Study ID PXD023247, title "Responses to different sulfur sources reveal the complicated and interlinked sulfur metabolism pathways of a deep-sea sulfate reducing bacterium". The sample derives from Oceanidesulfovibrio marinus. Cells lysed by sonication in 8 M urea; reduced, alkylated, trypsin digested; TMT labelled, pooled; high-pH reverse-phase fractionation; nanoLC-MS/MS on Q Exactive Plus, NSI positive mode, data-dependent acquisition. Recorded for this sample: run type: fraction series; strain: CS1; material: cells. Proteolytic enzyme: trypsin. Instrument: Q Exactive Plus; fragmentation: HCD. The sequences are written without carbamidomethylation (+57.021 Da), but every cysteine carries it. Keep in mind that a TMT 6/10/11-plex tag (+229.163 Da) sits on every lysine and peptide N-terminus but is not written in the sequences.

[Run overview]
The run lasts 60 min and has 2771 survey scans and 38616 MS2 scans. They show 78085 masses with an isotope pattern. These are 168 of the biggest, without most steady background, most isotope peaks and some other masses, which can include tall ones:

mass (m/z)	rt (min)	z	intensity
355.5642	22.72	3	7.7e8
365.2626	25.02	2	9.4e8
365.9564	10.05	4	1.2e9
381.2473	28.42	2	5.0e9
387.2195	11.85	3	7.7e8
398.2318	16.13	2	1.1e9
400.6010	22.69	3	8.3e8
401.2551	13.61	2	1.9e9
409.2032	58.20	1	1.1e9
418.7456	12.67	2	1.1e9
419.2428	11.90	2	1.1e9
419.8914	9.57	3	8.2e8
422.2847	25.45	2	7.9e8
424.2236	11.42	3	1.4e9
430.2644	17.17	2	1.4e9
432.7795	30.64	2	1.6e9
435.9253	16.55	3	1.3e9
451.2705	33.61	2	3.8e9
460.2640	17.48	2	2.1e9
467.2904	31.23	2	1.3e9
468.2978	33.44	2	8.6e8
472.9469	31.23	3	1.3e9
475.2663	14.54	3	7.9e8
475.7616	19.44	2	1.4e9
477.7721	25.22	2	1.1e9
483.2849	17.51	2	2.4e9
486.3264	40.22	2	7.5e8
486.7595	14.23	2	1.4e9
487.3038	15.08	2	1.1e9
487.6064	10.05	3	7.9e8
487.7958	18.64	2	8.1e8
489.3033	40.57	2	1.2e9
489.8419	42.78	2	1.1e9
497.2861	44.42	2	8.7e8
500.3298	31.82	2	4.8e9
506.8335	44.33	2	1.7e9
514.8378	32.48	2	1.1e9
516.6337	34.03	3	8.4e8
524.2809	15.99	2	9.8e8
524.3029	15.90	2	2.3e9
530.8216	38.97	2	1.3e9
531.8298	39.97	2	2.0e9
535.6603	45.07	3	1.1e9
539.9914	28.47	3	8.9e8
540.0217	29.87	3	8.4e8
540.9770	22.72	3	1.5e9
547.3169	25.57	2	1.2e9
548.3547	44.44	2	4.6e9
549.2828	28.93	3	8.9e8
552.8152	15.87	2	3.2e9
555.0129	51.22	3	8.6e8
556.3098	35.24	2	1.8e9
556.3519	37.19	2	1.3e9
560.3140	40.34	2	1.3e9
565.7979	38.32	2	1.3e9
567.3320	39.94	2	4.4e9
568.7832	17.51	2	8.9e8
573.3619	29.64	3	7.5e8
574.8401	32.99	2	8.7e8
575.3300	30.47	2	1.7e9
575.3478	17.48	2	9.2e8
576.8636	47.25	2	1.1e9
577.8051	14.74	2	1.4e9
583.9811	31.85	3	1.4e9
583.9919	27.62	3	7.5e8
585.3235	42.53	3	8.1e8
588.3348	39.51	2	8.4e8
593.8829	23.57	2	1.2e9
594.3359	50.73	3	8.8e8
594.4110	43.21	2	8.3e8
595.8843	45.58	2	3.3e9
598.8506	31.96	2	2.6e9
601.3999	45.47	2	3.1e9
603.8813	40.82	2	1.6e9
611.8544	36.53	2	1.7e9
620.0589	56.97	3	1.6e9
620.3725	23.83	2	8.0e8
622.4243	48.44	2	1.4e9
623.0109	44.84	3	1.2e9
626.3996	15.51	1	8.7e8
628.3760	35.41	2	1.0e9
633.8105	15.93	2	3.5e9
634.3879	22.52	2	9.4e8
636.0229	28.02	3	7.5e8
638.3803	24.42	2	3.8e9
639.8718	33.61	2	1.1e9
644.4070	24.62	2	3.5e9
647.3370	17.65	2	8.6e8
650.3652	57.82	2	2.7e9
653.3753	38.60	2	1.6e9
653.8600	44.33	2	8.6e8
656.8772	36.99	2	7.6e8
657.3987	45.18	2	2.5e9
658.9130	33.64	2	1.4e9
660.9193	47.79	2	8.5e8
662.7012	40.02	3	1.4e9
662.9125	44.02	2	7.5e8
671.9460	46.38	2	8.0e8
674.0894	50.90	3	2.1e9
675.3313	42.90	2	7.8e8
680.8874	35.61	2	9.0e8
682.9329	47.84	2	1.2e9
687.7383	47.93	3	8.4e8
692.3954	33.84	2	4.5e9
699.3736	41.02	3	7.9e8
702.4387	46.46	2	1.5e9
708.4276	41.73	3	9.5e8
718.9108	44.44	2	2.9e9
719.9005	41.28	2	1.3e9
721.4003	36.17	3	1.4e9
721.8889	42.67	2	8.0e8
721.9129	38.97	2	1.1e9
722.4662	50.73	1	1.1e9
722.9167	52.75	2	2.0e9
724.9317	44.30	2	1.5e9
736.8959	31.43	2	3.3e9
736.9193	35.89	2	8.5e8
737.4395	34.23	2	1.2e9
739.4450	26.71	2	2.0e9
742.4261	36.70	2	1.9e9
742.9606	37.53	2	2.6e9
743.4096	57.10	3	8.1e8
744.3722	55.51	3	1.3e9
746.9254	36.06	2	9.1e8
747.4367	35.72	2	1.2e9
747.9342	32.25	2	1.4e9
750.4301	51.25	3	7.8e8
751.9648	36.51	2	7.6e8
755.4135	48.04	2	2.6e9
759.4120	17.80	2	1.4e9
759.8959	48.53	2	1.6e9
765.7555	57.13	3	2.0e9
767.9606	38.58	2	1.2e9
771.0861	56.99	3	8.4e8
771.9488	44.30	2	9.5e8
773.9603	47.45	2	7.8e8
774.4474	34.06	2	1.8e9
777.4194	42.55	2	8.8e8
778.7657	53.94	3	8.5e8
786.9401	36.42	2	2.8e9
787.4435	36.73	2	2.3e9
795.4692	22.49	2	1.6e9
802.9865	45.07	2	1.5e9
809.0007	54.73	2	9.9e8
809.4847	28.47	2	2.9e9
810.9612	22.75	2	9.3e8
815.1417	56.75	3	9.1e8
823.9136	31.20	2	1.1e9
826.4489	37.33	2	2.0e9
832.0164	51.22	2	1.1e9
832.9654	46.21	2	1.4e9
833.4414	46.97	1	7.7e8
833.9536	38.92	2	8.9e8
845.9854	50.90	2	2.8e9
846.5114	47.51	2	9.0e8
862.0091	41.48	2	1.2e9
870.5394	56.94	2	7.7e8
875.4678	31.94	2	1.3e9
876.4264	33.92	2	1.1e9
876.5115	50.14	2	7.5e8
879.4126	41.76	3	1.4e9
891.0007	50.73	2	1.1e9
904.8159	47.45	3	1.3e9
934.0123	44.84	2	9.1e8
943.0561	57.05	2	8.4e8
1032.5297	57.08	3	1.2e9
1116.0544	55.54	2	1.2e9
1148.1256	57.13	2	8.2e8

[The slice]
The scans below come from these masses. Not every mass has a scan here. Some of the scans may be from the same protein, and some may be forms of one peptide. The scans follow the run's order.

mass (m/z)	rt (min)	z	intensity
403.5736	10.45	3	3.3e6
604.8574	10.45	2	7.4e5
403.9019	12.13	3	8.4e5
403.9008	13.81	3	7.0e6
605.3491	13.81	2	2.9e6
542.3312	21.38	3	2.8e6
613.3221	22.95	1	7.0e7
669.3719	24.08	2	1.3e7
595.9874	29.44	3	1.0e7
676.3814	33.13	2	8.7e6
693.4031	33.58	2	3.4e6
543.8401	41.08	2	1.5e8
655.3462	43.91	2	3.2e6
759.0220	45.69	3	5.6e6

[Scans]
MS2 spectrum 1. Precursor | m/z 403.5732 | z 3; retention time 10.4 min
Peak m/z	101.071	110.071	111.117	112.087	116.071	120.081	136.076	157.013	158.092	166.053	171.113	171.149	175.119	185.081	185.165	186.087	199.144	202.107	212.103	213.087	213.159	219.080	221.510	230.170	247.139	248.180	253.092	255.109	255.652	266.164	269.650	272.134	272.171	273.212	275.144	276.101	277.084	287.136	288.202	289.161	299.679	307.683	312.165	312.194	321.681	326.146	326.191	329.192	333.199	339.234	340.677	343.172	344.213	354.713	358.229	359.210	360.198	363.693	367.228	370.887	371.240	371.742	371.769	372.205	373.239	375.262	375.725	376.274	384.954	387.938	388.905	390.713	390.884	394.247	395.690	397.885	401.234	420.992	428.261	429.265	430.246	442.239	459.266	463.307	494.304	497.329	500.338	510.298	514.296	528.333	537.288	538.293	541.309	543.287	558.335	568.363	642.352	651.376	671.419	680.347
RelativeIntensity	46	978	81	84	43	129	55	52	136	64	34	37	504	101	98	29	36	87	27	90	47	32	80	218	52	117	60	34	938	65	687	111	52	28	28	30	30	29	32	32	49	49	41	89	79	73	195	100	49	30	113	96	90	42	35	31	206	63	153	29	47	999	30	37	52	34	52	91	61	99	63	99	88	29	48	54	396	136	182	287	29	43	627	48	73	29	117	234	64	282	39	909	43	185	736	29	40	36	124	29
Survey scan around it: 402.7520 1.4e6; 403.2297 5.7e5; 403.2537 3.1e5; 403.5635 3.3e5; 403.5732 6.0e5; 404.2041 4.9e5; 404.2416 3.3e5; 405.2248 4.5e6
Hits: {"NGHIVVANR": "high, 99%"}
Protein: histidine kinase (E8L03_12165, A0ABX6NGE1)
Ion assignments: 110.071 imm. H, 112.087 imm. R-NH3, 158.092 y1-NH3, 171.113 int(VA), 171.149 int(VV-CO), 175.119 y1, 185.165 int(IV-CO), 186.087 int(AN), 199.144 int(VV), 213.159 int(IV), 230.170 intact tag, 269.650 b3 2+, 272.134 y2-NH3, 289.161 y2, 326.191 b4 2+, 343.172 y3-NH3, 344.213 b1, 360.198 y3, 373.239 a2, 375.725 b5 2+, 401.234 b2, 442.239 y4-NH3, 459.266 y4, 510.298 a3, 538.293 b3, 541.309 y5-NH3, 558.335 y5, 651.376 b4, 671.419 y6

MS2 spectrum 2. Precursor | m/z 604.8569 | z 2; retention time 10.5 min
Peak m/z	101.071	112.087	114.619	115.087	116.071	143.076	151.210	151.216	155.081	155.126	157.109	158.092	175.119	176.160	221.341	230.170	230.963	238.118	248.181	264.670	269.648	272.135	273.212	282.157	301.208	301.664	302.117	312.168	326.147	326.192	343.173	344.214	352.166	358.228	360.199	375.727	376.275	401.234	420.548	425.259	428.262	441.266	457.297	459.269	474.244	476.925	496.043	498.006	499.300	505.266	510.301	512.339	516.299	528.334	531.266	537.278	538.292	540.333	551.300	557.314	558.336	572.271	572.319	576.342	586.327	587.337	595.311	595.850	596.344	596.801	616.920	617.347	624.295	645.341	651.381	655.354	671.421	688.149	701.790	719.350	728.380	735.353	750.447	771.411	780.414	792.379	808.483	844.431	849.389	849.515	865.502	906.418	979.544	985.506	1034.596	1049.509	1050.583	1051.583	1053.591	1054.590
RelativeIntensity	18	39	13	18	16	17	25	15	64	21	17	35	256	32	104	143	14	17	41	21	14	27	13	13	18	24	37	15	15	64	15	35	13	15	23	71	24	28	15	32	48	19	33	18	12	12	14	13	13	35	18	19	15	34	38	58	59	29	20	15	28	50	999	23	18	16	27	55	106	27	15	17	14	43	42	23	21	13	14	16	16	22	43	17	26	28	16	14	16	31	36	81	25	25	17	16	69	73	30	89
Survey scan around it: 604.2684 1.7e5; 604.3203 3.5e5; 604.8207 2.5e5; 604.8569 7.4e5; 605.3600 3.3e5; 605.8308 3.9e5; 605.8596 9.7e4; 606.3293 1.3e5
The same neutral mass as scan 1, in a different charge state and at about the same time. Shared peaks include scan 1's b4, b4 2+, b5 2+, y1, y3, y4, y5 and y6.
Hits: {"NGHIVVANR": "high, 99%"}
Protein: histidine kinase (E8L03_12165, A0ABX6NGE1)
Ion assignments: 112.087 imm. R-NH3, 157.109 y1-H2O, 158.092 y1-NH3, 175.119 y1, 230.170 intact tag, 272.135 y2-NH3, 326.192 b4 2+, 343.173 y3-NH3, 344.214 b1, 360.199 y3, 375.727 b5 2+, 401.234 b2, 425.259 b6 2+, 459.269 y4, 510.301 a3, 538.292 b3, 558.336 y5, 595.850 p-H2O 2+, 596.344 p-NH3 2+, 651.381 b4, 671.421 y6, 750.447 b5, 808.483 y7, 849.515 b6, 865.502 y8, 1034.596 b8

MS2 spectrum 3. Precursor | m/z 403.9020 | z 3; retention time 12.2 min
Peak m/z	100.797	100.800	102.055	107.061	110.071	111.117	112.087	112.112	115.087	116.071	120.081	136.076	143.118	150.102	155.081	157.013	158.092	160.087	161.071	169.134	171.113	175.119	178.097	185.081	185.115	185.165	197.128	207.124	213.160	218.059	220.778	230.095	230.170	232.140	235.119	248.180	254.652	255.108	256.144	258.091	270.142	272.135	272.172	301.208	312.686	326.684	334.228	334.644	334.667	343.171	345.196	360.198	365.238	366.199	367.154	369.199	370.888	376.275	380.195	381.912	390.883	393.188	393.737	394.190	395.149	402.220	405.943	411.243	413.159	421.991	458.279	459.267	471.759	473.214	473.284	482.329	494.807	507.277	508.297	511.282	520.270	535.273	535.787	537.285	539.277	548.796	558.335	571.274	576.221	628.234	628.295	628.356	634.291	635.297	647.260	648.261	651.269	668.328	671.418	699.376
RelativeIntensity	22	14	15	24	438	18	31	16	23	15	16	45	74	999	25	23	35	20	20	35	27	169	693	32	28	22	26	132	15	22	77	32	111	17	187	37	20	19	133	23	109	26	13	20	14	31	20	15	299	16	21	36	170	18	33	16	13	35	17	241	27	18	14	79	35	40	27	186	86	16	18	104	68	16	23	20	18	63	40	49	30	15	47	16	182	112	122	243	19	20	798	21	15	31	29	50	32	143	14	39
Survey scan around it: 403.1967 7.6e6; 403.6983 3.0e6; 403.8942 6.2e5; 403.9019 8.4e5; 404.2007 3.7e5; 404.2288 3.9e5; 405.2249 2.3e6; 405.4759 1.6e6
Relative to scan 2, the neutral mass is about 0.98 Da heavier. Recurring here: that scan's y1, y3, y4, y5 and y6. Moved by the same mass, divided by the ion's charge: that scan's b1 to 345.196, b2 to 402.220, b3 to 539.277, b4 2+ to 326.684.
Hits: {"N[Deamidated]GHIVVANR": "fairly high, 85%", "something unlisted": "very low, 15%"}
Protein: histidine kinase (E8L03_12165, A0ABX6NGE1)
Ion assignments: 110.071 imm. H, 112.087 imm. R-NH3, 158.092 y1-NH3, 175.119 y1, 230.170 intact tag, 270.142 b3 2+, 272.135 y2-NH3, 326.684 b4 2+, 343.171 y3-NH3, 345.196 b1, 360.198 y3, 402.220 b2, 459.267 y4, 511.282 a3, 539.277 b3, 558.335 y5, 671.418 y6

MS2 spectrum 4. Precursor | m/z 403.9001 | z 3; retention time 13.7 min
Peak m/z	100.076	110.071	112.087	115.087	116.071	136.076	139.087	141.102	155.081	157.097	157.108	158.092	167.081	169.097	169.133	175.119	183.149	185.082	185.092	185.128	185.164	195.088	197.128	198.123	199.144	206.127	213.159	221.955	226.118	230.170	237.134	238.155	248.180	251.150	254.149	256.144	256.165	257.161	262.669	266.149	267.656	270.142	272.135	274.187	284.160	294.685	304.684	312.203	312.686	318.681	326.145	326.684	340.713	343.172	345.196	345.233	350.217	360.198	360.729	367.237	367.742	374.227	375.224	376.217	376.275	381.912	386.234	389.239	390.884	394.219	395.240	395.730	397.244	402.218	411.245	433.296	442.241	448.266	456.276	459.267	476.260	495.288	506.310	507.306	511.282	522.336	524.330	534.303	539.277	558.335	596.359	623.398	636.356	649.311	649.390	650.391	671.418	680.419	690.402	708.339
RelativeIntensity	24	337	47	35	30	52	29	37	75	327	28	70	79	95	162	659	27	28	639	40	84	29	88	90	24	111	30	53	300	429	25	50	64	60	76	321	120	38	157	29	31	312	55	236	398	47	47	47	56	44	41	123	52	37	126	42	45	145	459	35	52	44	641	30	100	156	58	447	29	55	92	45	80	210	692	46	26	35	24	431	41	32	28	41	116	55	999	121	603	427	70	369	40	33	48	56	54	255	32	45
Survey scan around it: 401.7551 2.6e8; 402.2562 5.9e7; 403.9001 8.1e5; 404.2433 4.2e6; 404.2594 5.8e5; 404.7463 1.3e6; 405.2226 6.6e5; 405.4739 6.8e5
The same precursor as scan 3, but 2 min later. Recurring here: scan 3's b3, b3 2+, b4 2+, y1, y3, y4, y5 and y6.
Hits: {"N[Deamidated]GHIVVANR": "fairly high, 90%"}
Protein: histidine kinase (E8L03_12165, A0ABX6NGE1)
Ion assignments: 110.071 imm. H, 112.087 imm. R-NH3, 157.108 y1-H2O, 158.092 y1-NH3, 175.119 y1, 230.170 intact tag, 270.142 b3 2+, 272.135 y2-NH3, 326.684 b4 2+, 343.172 y3-NH3, 345.196 b1, 350.217 int(HIV), 360.198 y3, 374.227 a2, 376.217 b5 2+, 402.218 b2, 442.241 y4-NH3, 459.267 y4, 511.282 a3, 539.277 b3, 558.335 y5, 671.418 y6

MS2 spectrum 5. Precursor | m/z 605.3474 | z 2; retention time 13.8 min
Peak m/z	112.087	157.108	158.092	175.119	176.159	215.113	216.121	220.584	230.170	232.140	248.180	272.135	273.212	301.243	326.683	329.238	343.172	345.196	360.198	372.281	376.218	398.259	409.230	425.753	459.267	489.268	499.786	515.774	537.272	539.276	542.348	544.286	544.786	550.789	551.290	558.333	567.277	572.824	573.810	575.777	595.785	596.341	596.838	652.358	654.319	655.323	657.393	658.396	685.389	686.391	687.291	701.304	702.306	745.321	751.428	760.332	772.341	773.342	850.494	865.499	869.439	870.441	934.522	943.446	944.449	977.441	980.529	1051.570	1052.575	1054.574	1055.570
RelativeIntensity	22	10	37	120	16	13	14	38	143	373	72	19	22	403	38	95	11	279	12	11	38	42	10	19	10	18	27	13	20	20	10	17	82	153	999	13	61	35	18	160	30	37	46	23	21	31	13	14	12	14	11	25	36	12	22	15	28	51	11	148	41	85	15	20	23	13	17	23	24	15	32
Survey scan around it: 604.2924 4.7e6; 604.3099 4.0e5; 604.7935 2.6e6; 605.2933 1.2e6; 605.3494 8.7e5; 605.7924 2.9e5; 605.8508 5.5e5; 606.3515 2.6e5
Same neutral mass as scan 4, at another charge and at about the same time. Shared peaks include that scan's b1, b3, b4 2+, b5 2+, y1, y3, y4 and y5.
Hits: {"N[Deamidated]GHIVVANR": "high, 99%"}
Protein: histidine kinase (E8L03_12165, A0ABX6NGE1)
Ion assignments: 112.087 imm. R-NH3, 157.108 y1-H2O, 158.092 y1-NH3, 175.119 y1, 230.170 intact tag, 272.135 y2-NH3, 326.683 b4 2+, 343.172 y3-NH3, 345.196 b1, 360.198 y3, 376.218 b5 2+, 425.753 b6 2+, 459.267 y4, 539.276 b3, 558.333 y5, 596.341 p-H2O 2+, 596.838 p-NH3 2+, 652.358 b4, 751.428 b5, 850.494 b6, 865.499 y8

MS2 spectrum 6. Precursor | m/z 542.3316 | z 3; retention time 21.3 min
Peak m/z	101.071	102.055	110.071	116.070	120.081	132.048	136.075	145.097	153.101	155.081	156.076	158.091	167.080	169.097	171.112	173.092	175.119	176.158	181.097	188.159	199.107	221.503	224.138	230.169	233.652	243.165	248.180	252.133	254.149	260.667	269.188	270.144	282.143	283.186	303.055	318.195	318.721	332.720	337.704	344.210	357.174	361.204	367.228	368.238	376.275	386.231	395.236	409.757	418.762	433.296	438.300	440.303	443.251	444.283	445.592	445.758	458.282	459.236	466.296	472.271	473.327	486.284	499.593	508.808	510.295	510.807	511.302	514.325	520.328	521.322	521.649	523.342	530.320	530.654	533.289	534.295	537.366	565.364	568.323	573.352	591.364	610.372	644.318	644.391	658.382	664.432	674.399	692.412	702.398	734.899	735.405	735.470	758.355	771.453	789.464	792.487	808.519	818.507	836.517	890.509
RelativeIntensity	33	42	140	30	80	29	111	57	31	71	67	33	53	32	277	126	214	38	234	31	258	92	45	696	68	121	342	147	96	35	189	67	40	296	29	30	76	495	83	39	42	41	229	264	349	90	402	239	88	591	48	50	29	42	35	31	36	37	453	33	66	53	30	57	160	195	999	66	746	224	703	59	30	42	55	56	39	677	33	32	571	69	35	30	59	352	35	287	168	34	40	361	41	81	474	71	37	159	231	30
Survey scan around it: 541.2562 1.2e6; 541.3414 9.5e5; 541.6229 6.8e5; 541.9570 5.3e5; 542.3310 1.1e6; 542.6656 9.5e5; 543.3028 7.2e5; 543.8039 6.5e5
Hits: {"HVVVATPTASGK": "high, 99%"}
Protein: DEAD/DEAH box helicase (E8L03_14150, A0ABX6NMK5)
Ion assignments: 110.071 imm. H, 145.097 int(AT-CO), 155.081 int(AT-H2O), 171.112 int(VA), 173.092 int(AT), 181.097 int(TP-H2O), 199.107 int(TP), 230.169 intact tag, 233.652 b2 2+, 252.133 int(ATP-H2O), 260.667 y3 2+, 270.144 int(ATP), 283.186 b3 2+, 332.720 b4 2+, 337.704 y5-H2O 2+, 357.174 int(PTAS), 367.228 b1, 368.238 b5 2+, 376.275 y1, 386.231 y6-H2O 2+, 395.236 y6 2+, 409.757 b6-H2O 2+, 418.762 b6 2+, 433.296 y2, 438.300 a2, 445.758 y7 2+, 458.282 b7-H2O 2+, 466.296 b2, 472.271 y8-H2O 2+, 508.808 b8-H2O 2+, 520.328 y3, 537.366 a3, 565.364 b3, 573.352 y4-H2O, 591.364 y4, 664.432 b4, 674.399 y5-H2O, 692.412 y5, 735.470 b5, 771.453 y6-H2O, 789.464 y6, 808.519 a6, 818.507 b6-H2O, 836.517 b6, 890.509 y7

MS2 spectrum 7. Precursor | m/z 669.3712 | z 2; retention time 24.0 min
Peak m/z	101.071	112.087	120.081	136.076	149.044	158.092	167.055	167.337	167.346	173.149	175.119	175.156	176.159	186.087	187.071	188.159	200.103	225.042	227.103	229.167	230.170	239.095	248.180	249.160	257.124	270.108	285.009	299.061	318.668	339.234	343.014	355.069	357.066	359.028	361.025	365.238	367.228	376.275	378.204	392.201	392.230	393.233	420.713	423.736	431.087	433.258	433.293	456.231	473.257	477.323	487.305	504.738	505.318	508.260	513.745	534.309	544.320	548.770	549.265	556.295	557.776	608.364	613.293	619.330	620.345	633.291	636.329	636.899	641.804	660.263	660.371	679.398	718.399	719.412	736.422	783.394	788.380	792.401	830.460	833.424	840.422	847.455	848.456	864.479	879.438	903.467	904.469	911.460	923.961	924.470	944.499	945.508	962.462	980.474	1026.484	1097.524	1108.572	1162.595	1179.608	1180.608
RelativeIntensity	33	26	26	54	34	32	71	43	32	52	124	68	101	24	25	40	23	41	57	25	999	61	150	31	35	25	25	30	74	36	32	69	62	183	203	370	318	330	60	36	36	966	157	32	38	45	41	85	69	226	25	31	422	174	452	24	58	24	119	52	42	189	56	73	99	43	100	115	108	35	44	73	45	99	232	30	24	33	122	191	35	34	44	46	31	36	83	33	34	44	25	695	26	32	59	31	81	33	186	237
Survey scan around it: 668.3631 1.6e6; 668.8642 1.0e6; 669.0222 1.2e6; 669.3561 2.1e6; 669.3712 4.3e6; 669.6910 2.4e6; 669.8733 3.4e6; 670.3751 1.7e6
Hits: {"YPEVDEK": "high, 99%"}
Protein: Glycosyltransferase family 2 protein (DQK91_06505, A0A6P1ZLW8)
Ion assignments: 136.076 imm. Y, 230.170 intact tag, 365.238 a1, 376.275 y1, 393.233 b1, 473.257 y6 2+, 487.305 y2-H2O, 505.318 y2, 619.330 b3, 620.345 y3, 660.371 p-H2O 2+, 718.399 b4, 719.412 y4, 833.424 b5, 848.456 y5, 945.508 y6, 962.462 b6

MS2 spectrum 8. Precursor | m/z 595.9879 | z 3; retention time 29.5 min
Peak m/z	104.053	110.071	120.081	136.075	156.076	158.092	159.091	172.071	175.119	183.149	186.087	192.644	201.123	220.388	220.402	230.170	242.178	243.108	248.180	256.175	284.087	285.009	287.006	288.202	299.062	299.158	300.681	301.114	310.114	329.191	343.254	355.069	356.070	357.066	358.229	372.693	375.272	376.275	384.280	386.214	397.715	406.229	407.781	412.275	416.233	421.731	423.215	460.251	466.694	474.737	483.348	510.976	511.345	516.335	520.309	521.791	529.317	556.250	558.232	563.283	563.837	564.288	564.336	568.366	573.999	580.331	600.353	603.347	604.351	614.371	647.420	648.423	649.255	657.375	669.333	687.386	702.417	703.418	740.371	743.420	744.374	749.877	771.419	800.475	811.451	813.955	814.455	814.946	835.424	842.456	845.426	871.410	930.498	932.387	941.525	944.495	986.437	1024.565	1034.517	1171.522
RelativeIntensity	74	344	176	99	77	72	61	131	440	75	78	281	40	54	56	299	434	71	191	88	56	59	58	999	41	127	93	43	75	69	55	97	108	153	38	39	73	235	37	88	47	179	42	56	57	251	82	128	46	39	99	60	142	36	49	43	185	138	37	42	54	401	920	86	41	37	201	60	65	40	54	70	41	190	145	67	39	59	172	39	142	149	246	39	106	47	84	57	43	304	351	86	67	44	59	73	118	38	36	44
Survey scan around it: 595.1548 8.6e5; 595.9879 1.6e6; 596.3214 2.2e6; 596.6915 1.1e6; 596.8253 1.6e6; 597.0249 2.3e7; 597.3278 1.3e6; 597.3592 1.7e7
Hits: {"DALAGNAVTFHGDIR": "high, 99%"}
Protein: histidine kinase (E8L03_12165, A0ABX6NGE1)
Ion assignments: 110.071 imm. H, 120.081 imm. F, 158.092 y1-NH3, 175.119 y1, 230.170 intact tag, 243.108 int(AGN), 288.202 y2, 299.158 y5 2+, 310.114 int(HGD), 372.693 y6 2+, 416.233 b2, 423.215 y7 2+, 460.251 y4, 529.317 b3, 600.353 b4, 657.375 b5, 743.420 a6, 744.374 y6, 749.877 b13 2+, 771.419 b6, 842.456 b7, 845.426 y7, 941.525 b8, 944.495 y8, 1024.565 b9-H2O

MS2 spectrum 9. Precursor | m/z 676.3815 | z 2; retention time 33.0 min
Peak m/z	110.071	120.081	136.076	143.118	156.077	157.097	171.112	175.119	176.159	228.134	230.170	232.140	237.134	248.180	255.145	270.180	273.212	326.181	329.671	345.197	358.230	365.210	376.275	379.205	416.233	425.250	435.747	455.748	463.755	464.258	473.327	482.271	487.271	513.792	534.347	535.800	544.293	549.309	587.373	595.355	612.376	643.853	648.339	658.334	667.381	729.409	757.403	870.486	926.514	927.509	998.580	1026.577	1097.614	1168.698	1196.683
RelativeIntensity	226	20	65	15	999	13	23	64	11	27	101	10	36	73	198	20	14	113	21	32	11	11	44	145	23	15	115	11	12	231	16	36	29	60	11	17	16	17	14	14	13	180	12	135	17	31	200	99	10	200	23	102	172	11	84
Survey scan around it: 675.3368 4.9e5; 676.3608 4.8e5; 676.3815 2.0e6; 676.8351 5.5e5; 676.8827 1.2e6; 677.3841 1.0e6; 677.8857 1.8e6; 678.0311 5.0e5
Hits: {"DAAGNVLGVAVH": "high, 99%"}
Protein: histidine kinase (E8L03_12165, A0ABX6NGE1)
Ion assignments: 110.071 imm. H, 143.118 int(LG-CO), 156.077 y1, 157.097 int(GV), 171.112 int(LG), 228.134 int(GVA), 230.170 intact tag, 237.134 y2-H2O, 255.145 y2, 270.180 int(VLG), 326.181 y3, 345.197 b1, 416.233 b2, 425.250 y4, 482.271 y5, 487.271 b3, 544.293 b4, 595.355 y6, 658.334 b5, 729.409 a6, 757.403 b6, 870.486 b7, 927.509 b8, 998.580 a9, 1026.577 b9, 1097.614 b10, 1196.683 b11

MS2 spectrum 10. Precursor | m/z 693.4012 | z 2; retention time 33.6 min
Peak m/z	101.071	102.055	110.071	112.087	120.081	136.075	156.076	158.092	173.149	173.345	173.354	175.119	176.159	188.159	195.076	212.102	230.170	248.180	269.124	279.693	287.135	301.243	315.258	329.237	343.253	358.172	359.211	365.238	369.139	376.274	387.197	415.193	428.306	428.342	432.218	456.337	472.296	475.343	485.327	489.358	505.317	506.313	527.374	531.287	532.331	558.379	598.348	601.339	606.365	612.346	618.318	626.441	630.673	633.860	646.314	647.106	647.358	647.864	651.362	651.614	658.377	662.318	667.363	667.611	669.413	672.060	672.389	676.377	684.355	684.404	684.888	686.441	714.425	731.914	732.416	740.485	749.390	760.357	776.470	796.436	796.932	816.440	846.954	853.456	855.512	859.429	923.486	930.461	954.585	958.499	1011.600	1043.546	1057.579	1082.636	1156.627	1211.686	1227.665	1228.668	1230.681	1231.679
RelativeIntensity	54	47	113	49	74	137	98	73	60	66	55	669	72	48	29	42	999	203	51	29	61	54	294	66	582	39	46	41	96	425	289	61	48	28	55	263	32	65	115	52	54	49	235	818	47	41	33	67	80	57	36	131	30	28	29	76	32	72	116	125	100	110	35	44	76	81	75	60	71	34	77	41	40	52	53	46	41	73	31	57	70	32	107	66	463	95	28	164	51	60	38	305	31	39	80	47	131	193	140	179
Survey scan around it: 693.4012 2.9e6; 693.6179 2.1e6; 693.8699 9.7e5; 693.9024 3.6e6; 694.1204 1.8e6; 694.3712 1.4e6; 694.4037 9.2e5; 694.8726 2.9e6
Hits: {"ILAVNDVGAER": "high, 99%"}
Protein: histidine kinase (E8L03_12165, A0ABX6NGE1)
Ion assignments: 102.055 imm. E, 112.087 imm. R-NH3, 158.092 y1-NH3, 175.119 y1, 230.170 intact tag, 287.135 y2-NH3, 315.258 a1, 343.253 b1, 358.172 y3-NH3, 415.193 y4-NH3, 428.342 a2, 432.218 y4, 456.337 b2, 527.374 b3, 531.287 y5, 626.441 b4, 646.314 y6, 684.888 p-NH3 2+, 740.485 b5, 760.357 y7, 855.512 b6, 859.429 y8, 930.461 y9, 954.585 b7, 1011.600 b8, 1043.546 y10, 1082.636 b9, 1211.686 b10

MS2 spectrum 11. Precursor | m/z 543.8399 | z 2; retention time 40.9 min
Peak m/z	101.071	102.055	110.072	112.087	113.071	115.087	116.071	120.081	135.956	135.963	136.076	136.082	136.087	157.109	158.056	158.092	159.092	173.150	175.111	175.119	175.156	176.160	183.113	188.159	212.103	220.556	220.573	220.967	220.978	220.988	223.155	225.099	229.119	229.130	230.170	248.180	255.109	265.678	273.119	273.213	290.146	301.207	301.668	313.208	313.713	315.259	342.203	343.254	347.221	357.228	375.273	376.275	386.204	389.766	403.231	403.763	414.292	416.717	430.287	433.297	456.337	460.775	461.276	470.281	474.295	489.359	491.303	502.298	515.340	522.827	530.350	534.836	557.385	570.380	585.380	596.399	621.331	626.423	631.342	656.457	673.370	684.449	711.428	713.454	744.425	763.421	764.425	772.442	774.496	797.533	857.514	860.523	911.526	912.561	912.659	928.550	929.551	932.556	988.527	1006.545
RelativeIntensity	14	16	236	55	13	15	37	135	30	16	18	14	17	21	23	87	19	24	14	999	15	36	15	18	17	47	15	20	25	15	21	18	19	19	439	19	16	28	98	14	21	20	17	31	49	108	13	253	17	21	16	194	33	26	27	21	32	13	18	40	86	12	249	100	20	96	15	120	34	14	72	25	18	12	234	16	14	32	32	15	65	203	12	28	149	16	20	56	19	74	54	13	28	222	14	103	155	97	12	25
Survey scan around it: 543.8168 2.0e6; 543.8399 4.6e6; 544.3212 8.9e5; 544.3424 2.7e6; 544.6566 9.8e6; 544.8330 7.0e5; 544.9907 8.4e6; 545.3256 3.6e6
Hits: {"IIEVLDR": "high, 99%"}
Protein: Glycosyltransferase family 2 protein (DQK91_06505, A0A6P1ZLW8)
Ion assignments: 102.055 imm. E, 112.087 imm. R-NH3, 157.109 y1-H2O, 158.092 y1-NH3, 175.119 y1, 229.119 int(EV), 230.170 intact tag, 273.119 y2-NH3, 290.146 y2, 315.259 a1, 342.203 int(IEV), 343.254 b1, 386.204 y3-NH3, 403.231 y3, 456.337 b2, 502.298 y4, 534.836 p-H2O 2+, 557.385 a3, 585.380 b3, 631.342 y5, 656.457 a4, 684.449 b4, 744.425 y6, 797.533 b5, 912.561 b6

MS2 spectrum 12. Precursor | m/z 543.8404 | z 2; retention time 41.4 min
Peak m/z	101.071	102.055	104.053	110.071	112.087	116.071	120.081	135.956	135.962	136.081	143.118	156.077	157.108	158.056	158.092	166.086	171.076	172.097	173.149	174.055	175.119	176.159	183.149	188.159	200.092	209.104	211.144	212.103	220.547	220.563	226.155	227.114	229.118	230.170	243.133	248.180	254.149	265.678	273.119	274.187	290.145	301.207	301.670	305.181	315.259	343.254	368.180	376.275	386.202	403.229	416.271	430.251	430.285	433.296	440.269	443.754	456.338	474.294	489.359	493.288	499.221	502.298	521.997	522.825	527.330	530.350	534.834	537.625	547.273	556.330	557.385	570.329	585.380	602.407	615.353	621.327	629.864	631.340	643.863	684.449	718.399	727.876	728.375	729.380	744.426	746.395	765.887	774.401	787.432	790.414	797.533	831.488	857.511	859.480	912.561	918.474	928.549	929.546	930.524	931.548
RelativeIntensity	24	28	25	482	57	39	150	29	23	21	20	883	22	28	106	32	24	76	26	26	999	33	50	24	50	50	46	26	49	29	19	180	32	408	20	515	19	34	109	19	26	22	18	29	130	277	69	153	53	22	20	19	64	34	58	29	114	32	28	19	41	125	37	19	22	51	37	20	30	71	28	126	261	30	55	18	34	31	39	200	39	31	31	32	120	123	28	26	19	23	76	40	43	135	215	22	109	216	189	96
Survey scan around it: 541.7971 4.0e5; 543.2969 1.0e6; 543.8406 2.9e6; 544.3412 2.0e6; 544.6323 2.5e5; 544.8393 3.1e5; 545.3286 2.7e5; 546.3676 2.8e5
Same precursor as scan 11. The peaks in common include scan 11's b5, b6, y1, y2, y3, y4, y5 and y6.
Hits: {"IIEVLDR": "high, 99%"}
Protein: Glycosyltransferase family 2 protein (DQK91_06505, A0A6P1ZLW8)
Ion assignments: 102.055 imm. E, 112.087 imm. R-NH3, 157.108 y1-H2O, 158.092 y1-NH3, 175.119 y1, 230.170 intact tag, 273.119 y2-NH3, 290.145 y2, 315.259 a1, 343.254 b1, 386.202 y3-NH3, 403.229 y3, 456.338 b2, 502.298 y4, 534.834 p-H2O 2+, 557.385 a3, 585.380 b3, 631.340 y5, 684.449 b4, 744.426 y6, 797.533 b5, 912.561 b6

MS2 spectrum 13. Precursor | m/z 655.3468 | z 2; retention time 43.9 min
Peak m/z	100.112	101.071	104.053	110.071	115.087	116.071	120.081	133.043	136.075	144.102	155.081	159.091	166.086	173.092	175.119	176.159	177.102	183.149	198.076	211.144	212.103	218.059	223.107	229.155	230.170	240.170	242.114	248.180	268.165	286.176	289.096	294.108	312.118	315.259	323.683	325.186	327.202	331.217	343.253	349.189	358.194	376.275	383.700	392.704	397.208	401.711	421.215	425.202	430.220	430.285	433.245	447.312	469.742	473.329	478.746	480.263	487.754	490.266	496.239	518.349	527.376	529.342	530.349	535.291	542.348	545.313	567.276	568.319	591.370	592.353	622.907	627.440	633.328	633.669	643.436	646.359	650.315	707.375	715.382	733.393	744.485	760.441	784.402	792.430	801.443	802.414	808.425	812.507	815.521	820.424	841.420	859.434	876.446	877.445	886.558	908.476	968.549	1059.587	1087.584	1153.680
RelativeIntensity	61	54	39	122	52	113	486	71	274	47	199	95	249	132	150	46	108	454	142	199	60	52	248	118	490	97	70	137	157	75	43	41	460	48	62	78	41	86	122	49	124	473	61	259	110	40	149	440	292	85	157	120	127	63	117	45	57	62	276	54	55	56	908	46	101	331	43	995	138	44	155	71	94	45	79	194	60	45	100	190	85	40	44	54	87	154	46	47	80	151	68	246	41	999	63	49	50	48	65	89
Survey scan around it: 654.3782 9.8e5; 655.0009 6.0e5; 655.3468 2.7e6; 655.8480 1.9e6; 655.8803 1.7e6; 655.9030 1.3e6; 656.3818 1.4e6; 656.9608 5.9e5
Hits: {"TVDTSSGPLGF": "high, 99%"}
Protein: Aminopeptidase P family protein (E8L03_18270, A0ABX6NJI9)
Ion assignments: 120.081 imm. F, 166.086 y1, 223.107 y2, 230.170 intact tag, 242.114 int(SGP), 268.165 int(GPL), 325.186 int(GPLG), 331.217 b1, 430.285 b2, 433.245 y4, 490.266 y5, 545.313 b3, 646.359 b4, 715.382 b5-H2O, 733.393 b5, 792.430 a6, 802.414 b6-H2O, 820.424 b6, 859.434 b7-H2O, 877.445 b7, 1059.587 a9, 1087.584 b9

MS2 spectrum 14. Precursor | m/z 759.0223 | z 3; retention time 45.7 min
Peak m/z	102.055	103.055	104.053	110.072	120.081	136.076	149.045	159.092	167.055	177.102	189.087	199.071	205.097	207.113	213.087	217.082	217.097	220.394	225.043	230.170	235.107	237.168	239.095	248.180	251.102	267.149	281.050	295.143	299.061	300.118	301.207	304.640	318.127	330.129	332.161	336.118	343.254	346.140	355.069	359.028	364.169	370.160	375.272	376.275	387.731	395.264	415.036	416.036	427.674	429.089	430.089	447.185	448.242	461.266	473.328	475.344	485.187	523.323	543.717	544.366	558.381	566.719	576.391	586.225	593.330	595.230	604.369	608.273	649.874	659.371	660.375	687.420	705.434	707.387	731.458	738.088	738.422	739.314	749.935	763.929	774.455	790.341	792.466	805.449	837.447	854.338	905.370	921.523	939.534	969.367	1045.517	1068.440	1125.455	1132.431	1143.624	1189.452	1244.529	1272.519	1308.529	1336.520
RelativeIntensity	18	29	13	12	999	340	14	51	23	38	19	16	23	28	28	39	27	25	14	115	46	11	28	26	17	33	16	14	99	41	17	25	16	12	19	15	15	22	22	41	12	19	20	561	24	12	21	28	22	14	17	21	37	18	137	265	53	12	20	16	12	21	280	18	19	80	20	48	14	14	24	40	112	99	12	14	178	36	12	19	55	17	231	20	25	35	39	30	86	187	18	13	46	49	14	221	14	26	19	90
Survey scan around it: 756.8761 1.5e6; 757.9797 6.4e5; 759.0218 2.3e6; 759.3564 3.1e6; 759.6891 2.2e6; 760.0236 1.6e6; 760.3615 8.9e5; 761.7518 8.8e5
Hits: {"AM[Oxidation]CMDDYGFFSETVK": "high, 99%"}
Protein: Aminopeptidase P family protein (E8L03_18270, A0ABX6NJI9)
Ion assignments: 102.055 imm. E, 104.053 imm. M, 120.081 imm. F, 136.076 imm. Y, 177.102 int(GF-CO), 189.087 int(SE-CO), 199.071 int(SE-H2O), 205.097 int(GF), 207.113 int(FS-CO), 217.082 int(SE), 217.097 int(FS-H2O), 230.170 intact tag, 235.107 int(FS), 267.149 int(FF-CO), 295.143 int(FF), 300.118 int(SET-H2O), 301.207 b1, 318.127 int(SET), 336.118 int(DYG), 376.275 y1, 387.731 y5-H2O 2+, 448.242 b2, 461.266 y6-H2O 2+, 475.344 y2, 558.381 y3-H2O, 576.391 y3, 608.273 b3, 687.420 y4-H2O, 705.434 y4, 739.314 b4, 774.455 y5-H2O, 790.341 b5-CH4SO, 792.466 y5, 854.338 b5, 905.370 b6-CH4SO, 921.523 y6-H2O, 939.534 y6, 969.367 b6, 1125.455 b8-CH4SO, 1132.431 b7, 1143.624 y8, 1189.452 b8, 1272.519 b9-CH4SO, 1308.529 a9, 1336.520 b9

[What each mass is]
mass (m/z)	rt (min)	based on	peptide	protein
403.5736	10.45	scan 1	NGHIVVANR	histidine kinase (A0ABX6NGE1)
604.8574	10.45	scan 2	NGHIVVANR	histidine kinase (A0ABX6NGE1)
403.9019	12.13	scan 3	N[Deamidated]GHIVVANR	histidine kinase (A0ABX6NGE1)
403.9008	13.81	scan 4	N[Deamidated]GHIVVANR	histidine kinase (A0ABX6NGE1)
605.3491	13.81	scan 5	N[Deamidated]GHIVVANR	histidine kinase (A0ABX6NGE1)
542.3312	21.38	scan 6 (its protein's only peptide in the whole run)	HVVVATPTASGK	DEAD/DEAH box helicase (A0ABX6NMK5) (rests on one peptide)
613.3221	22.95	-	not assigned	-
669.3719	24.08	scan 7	YPEVDEK	Glycosyltransferase family 2 protein (A0A6P1ZLW8)
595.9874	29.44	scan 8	DALAGNAVTFHGDIR	histidine kinase (A0ABX6NGE1)
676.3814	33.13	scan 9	DAAGNVLGVAVH	histidine kinase (A0ABX6NGE1)
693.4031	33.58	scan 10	ILAVNDVGAER	histidine kinase (A0ABX6NGE1)
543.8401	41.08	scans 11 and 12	IIEVLDR	Glycosyltransferase family 2 protein (A0A6P1ZLW8)
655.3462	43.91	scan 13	TVDTSSGPLGF	Aminopeptidase P family protein (A0ABX6NJI9)
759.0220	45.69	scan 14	AM[Oxidation]CMDDYGFFSETVK	Aminopeptidase P family protein (A0ABX6NJI9)

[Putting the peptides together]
- Scans 1, 2, 3, 4, 5, 8, 9 and 10: 4 peptides of histidine kinase (E8L03_12165, A0ABX6NGE1). These scans cover residues 164-172, 236-247, 453-467 and 557-567 of its 1034 residues.
- Scans 7, 11 and 12: 2 peptides of Glycosyltransferase family 2 protein (DQK91_06505, A0A6P1ZLW8). These scans cover residues 128-134 and 230-236 of its 306 residues.
- Scans 13 and 14: 2 peptides of Aminopeptidase P family protein (E8L03_18270, A0ABX6NJI9). These scans cover residues 100-110 and 114-128 of its 359 residues.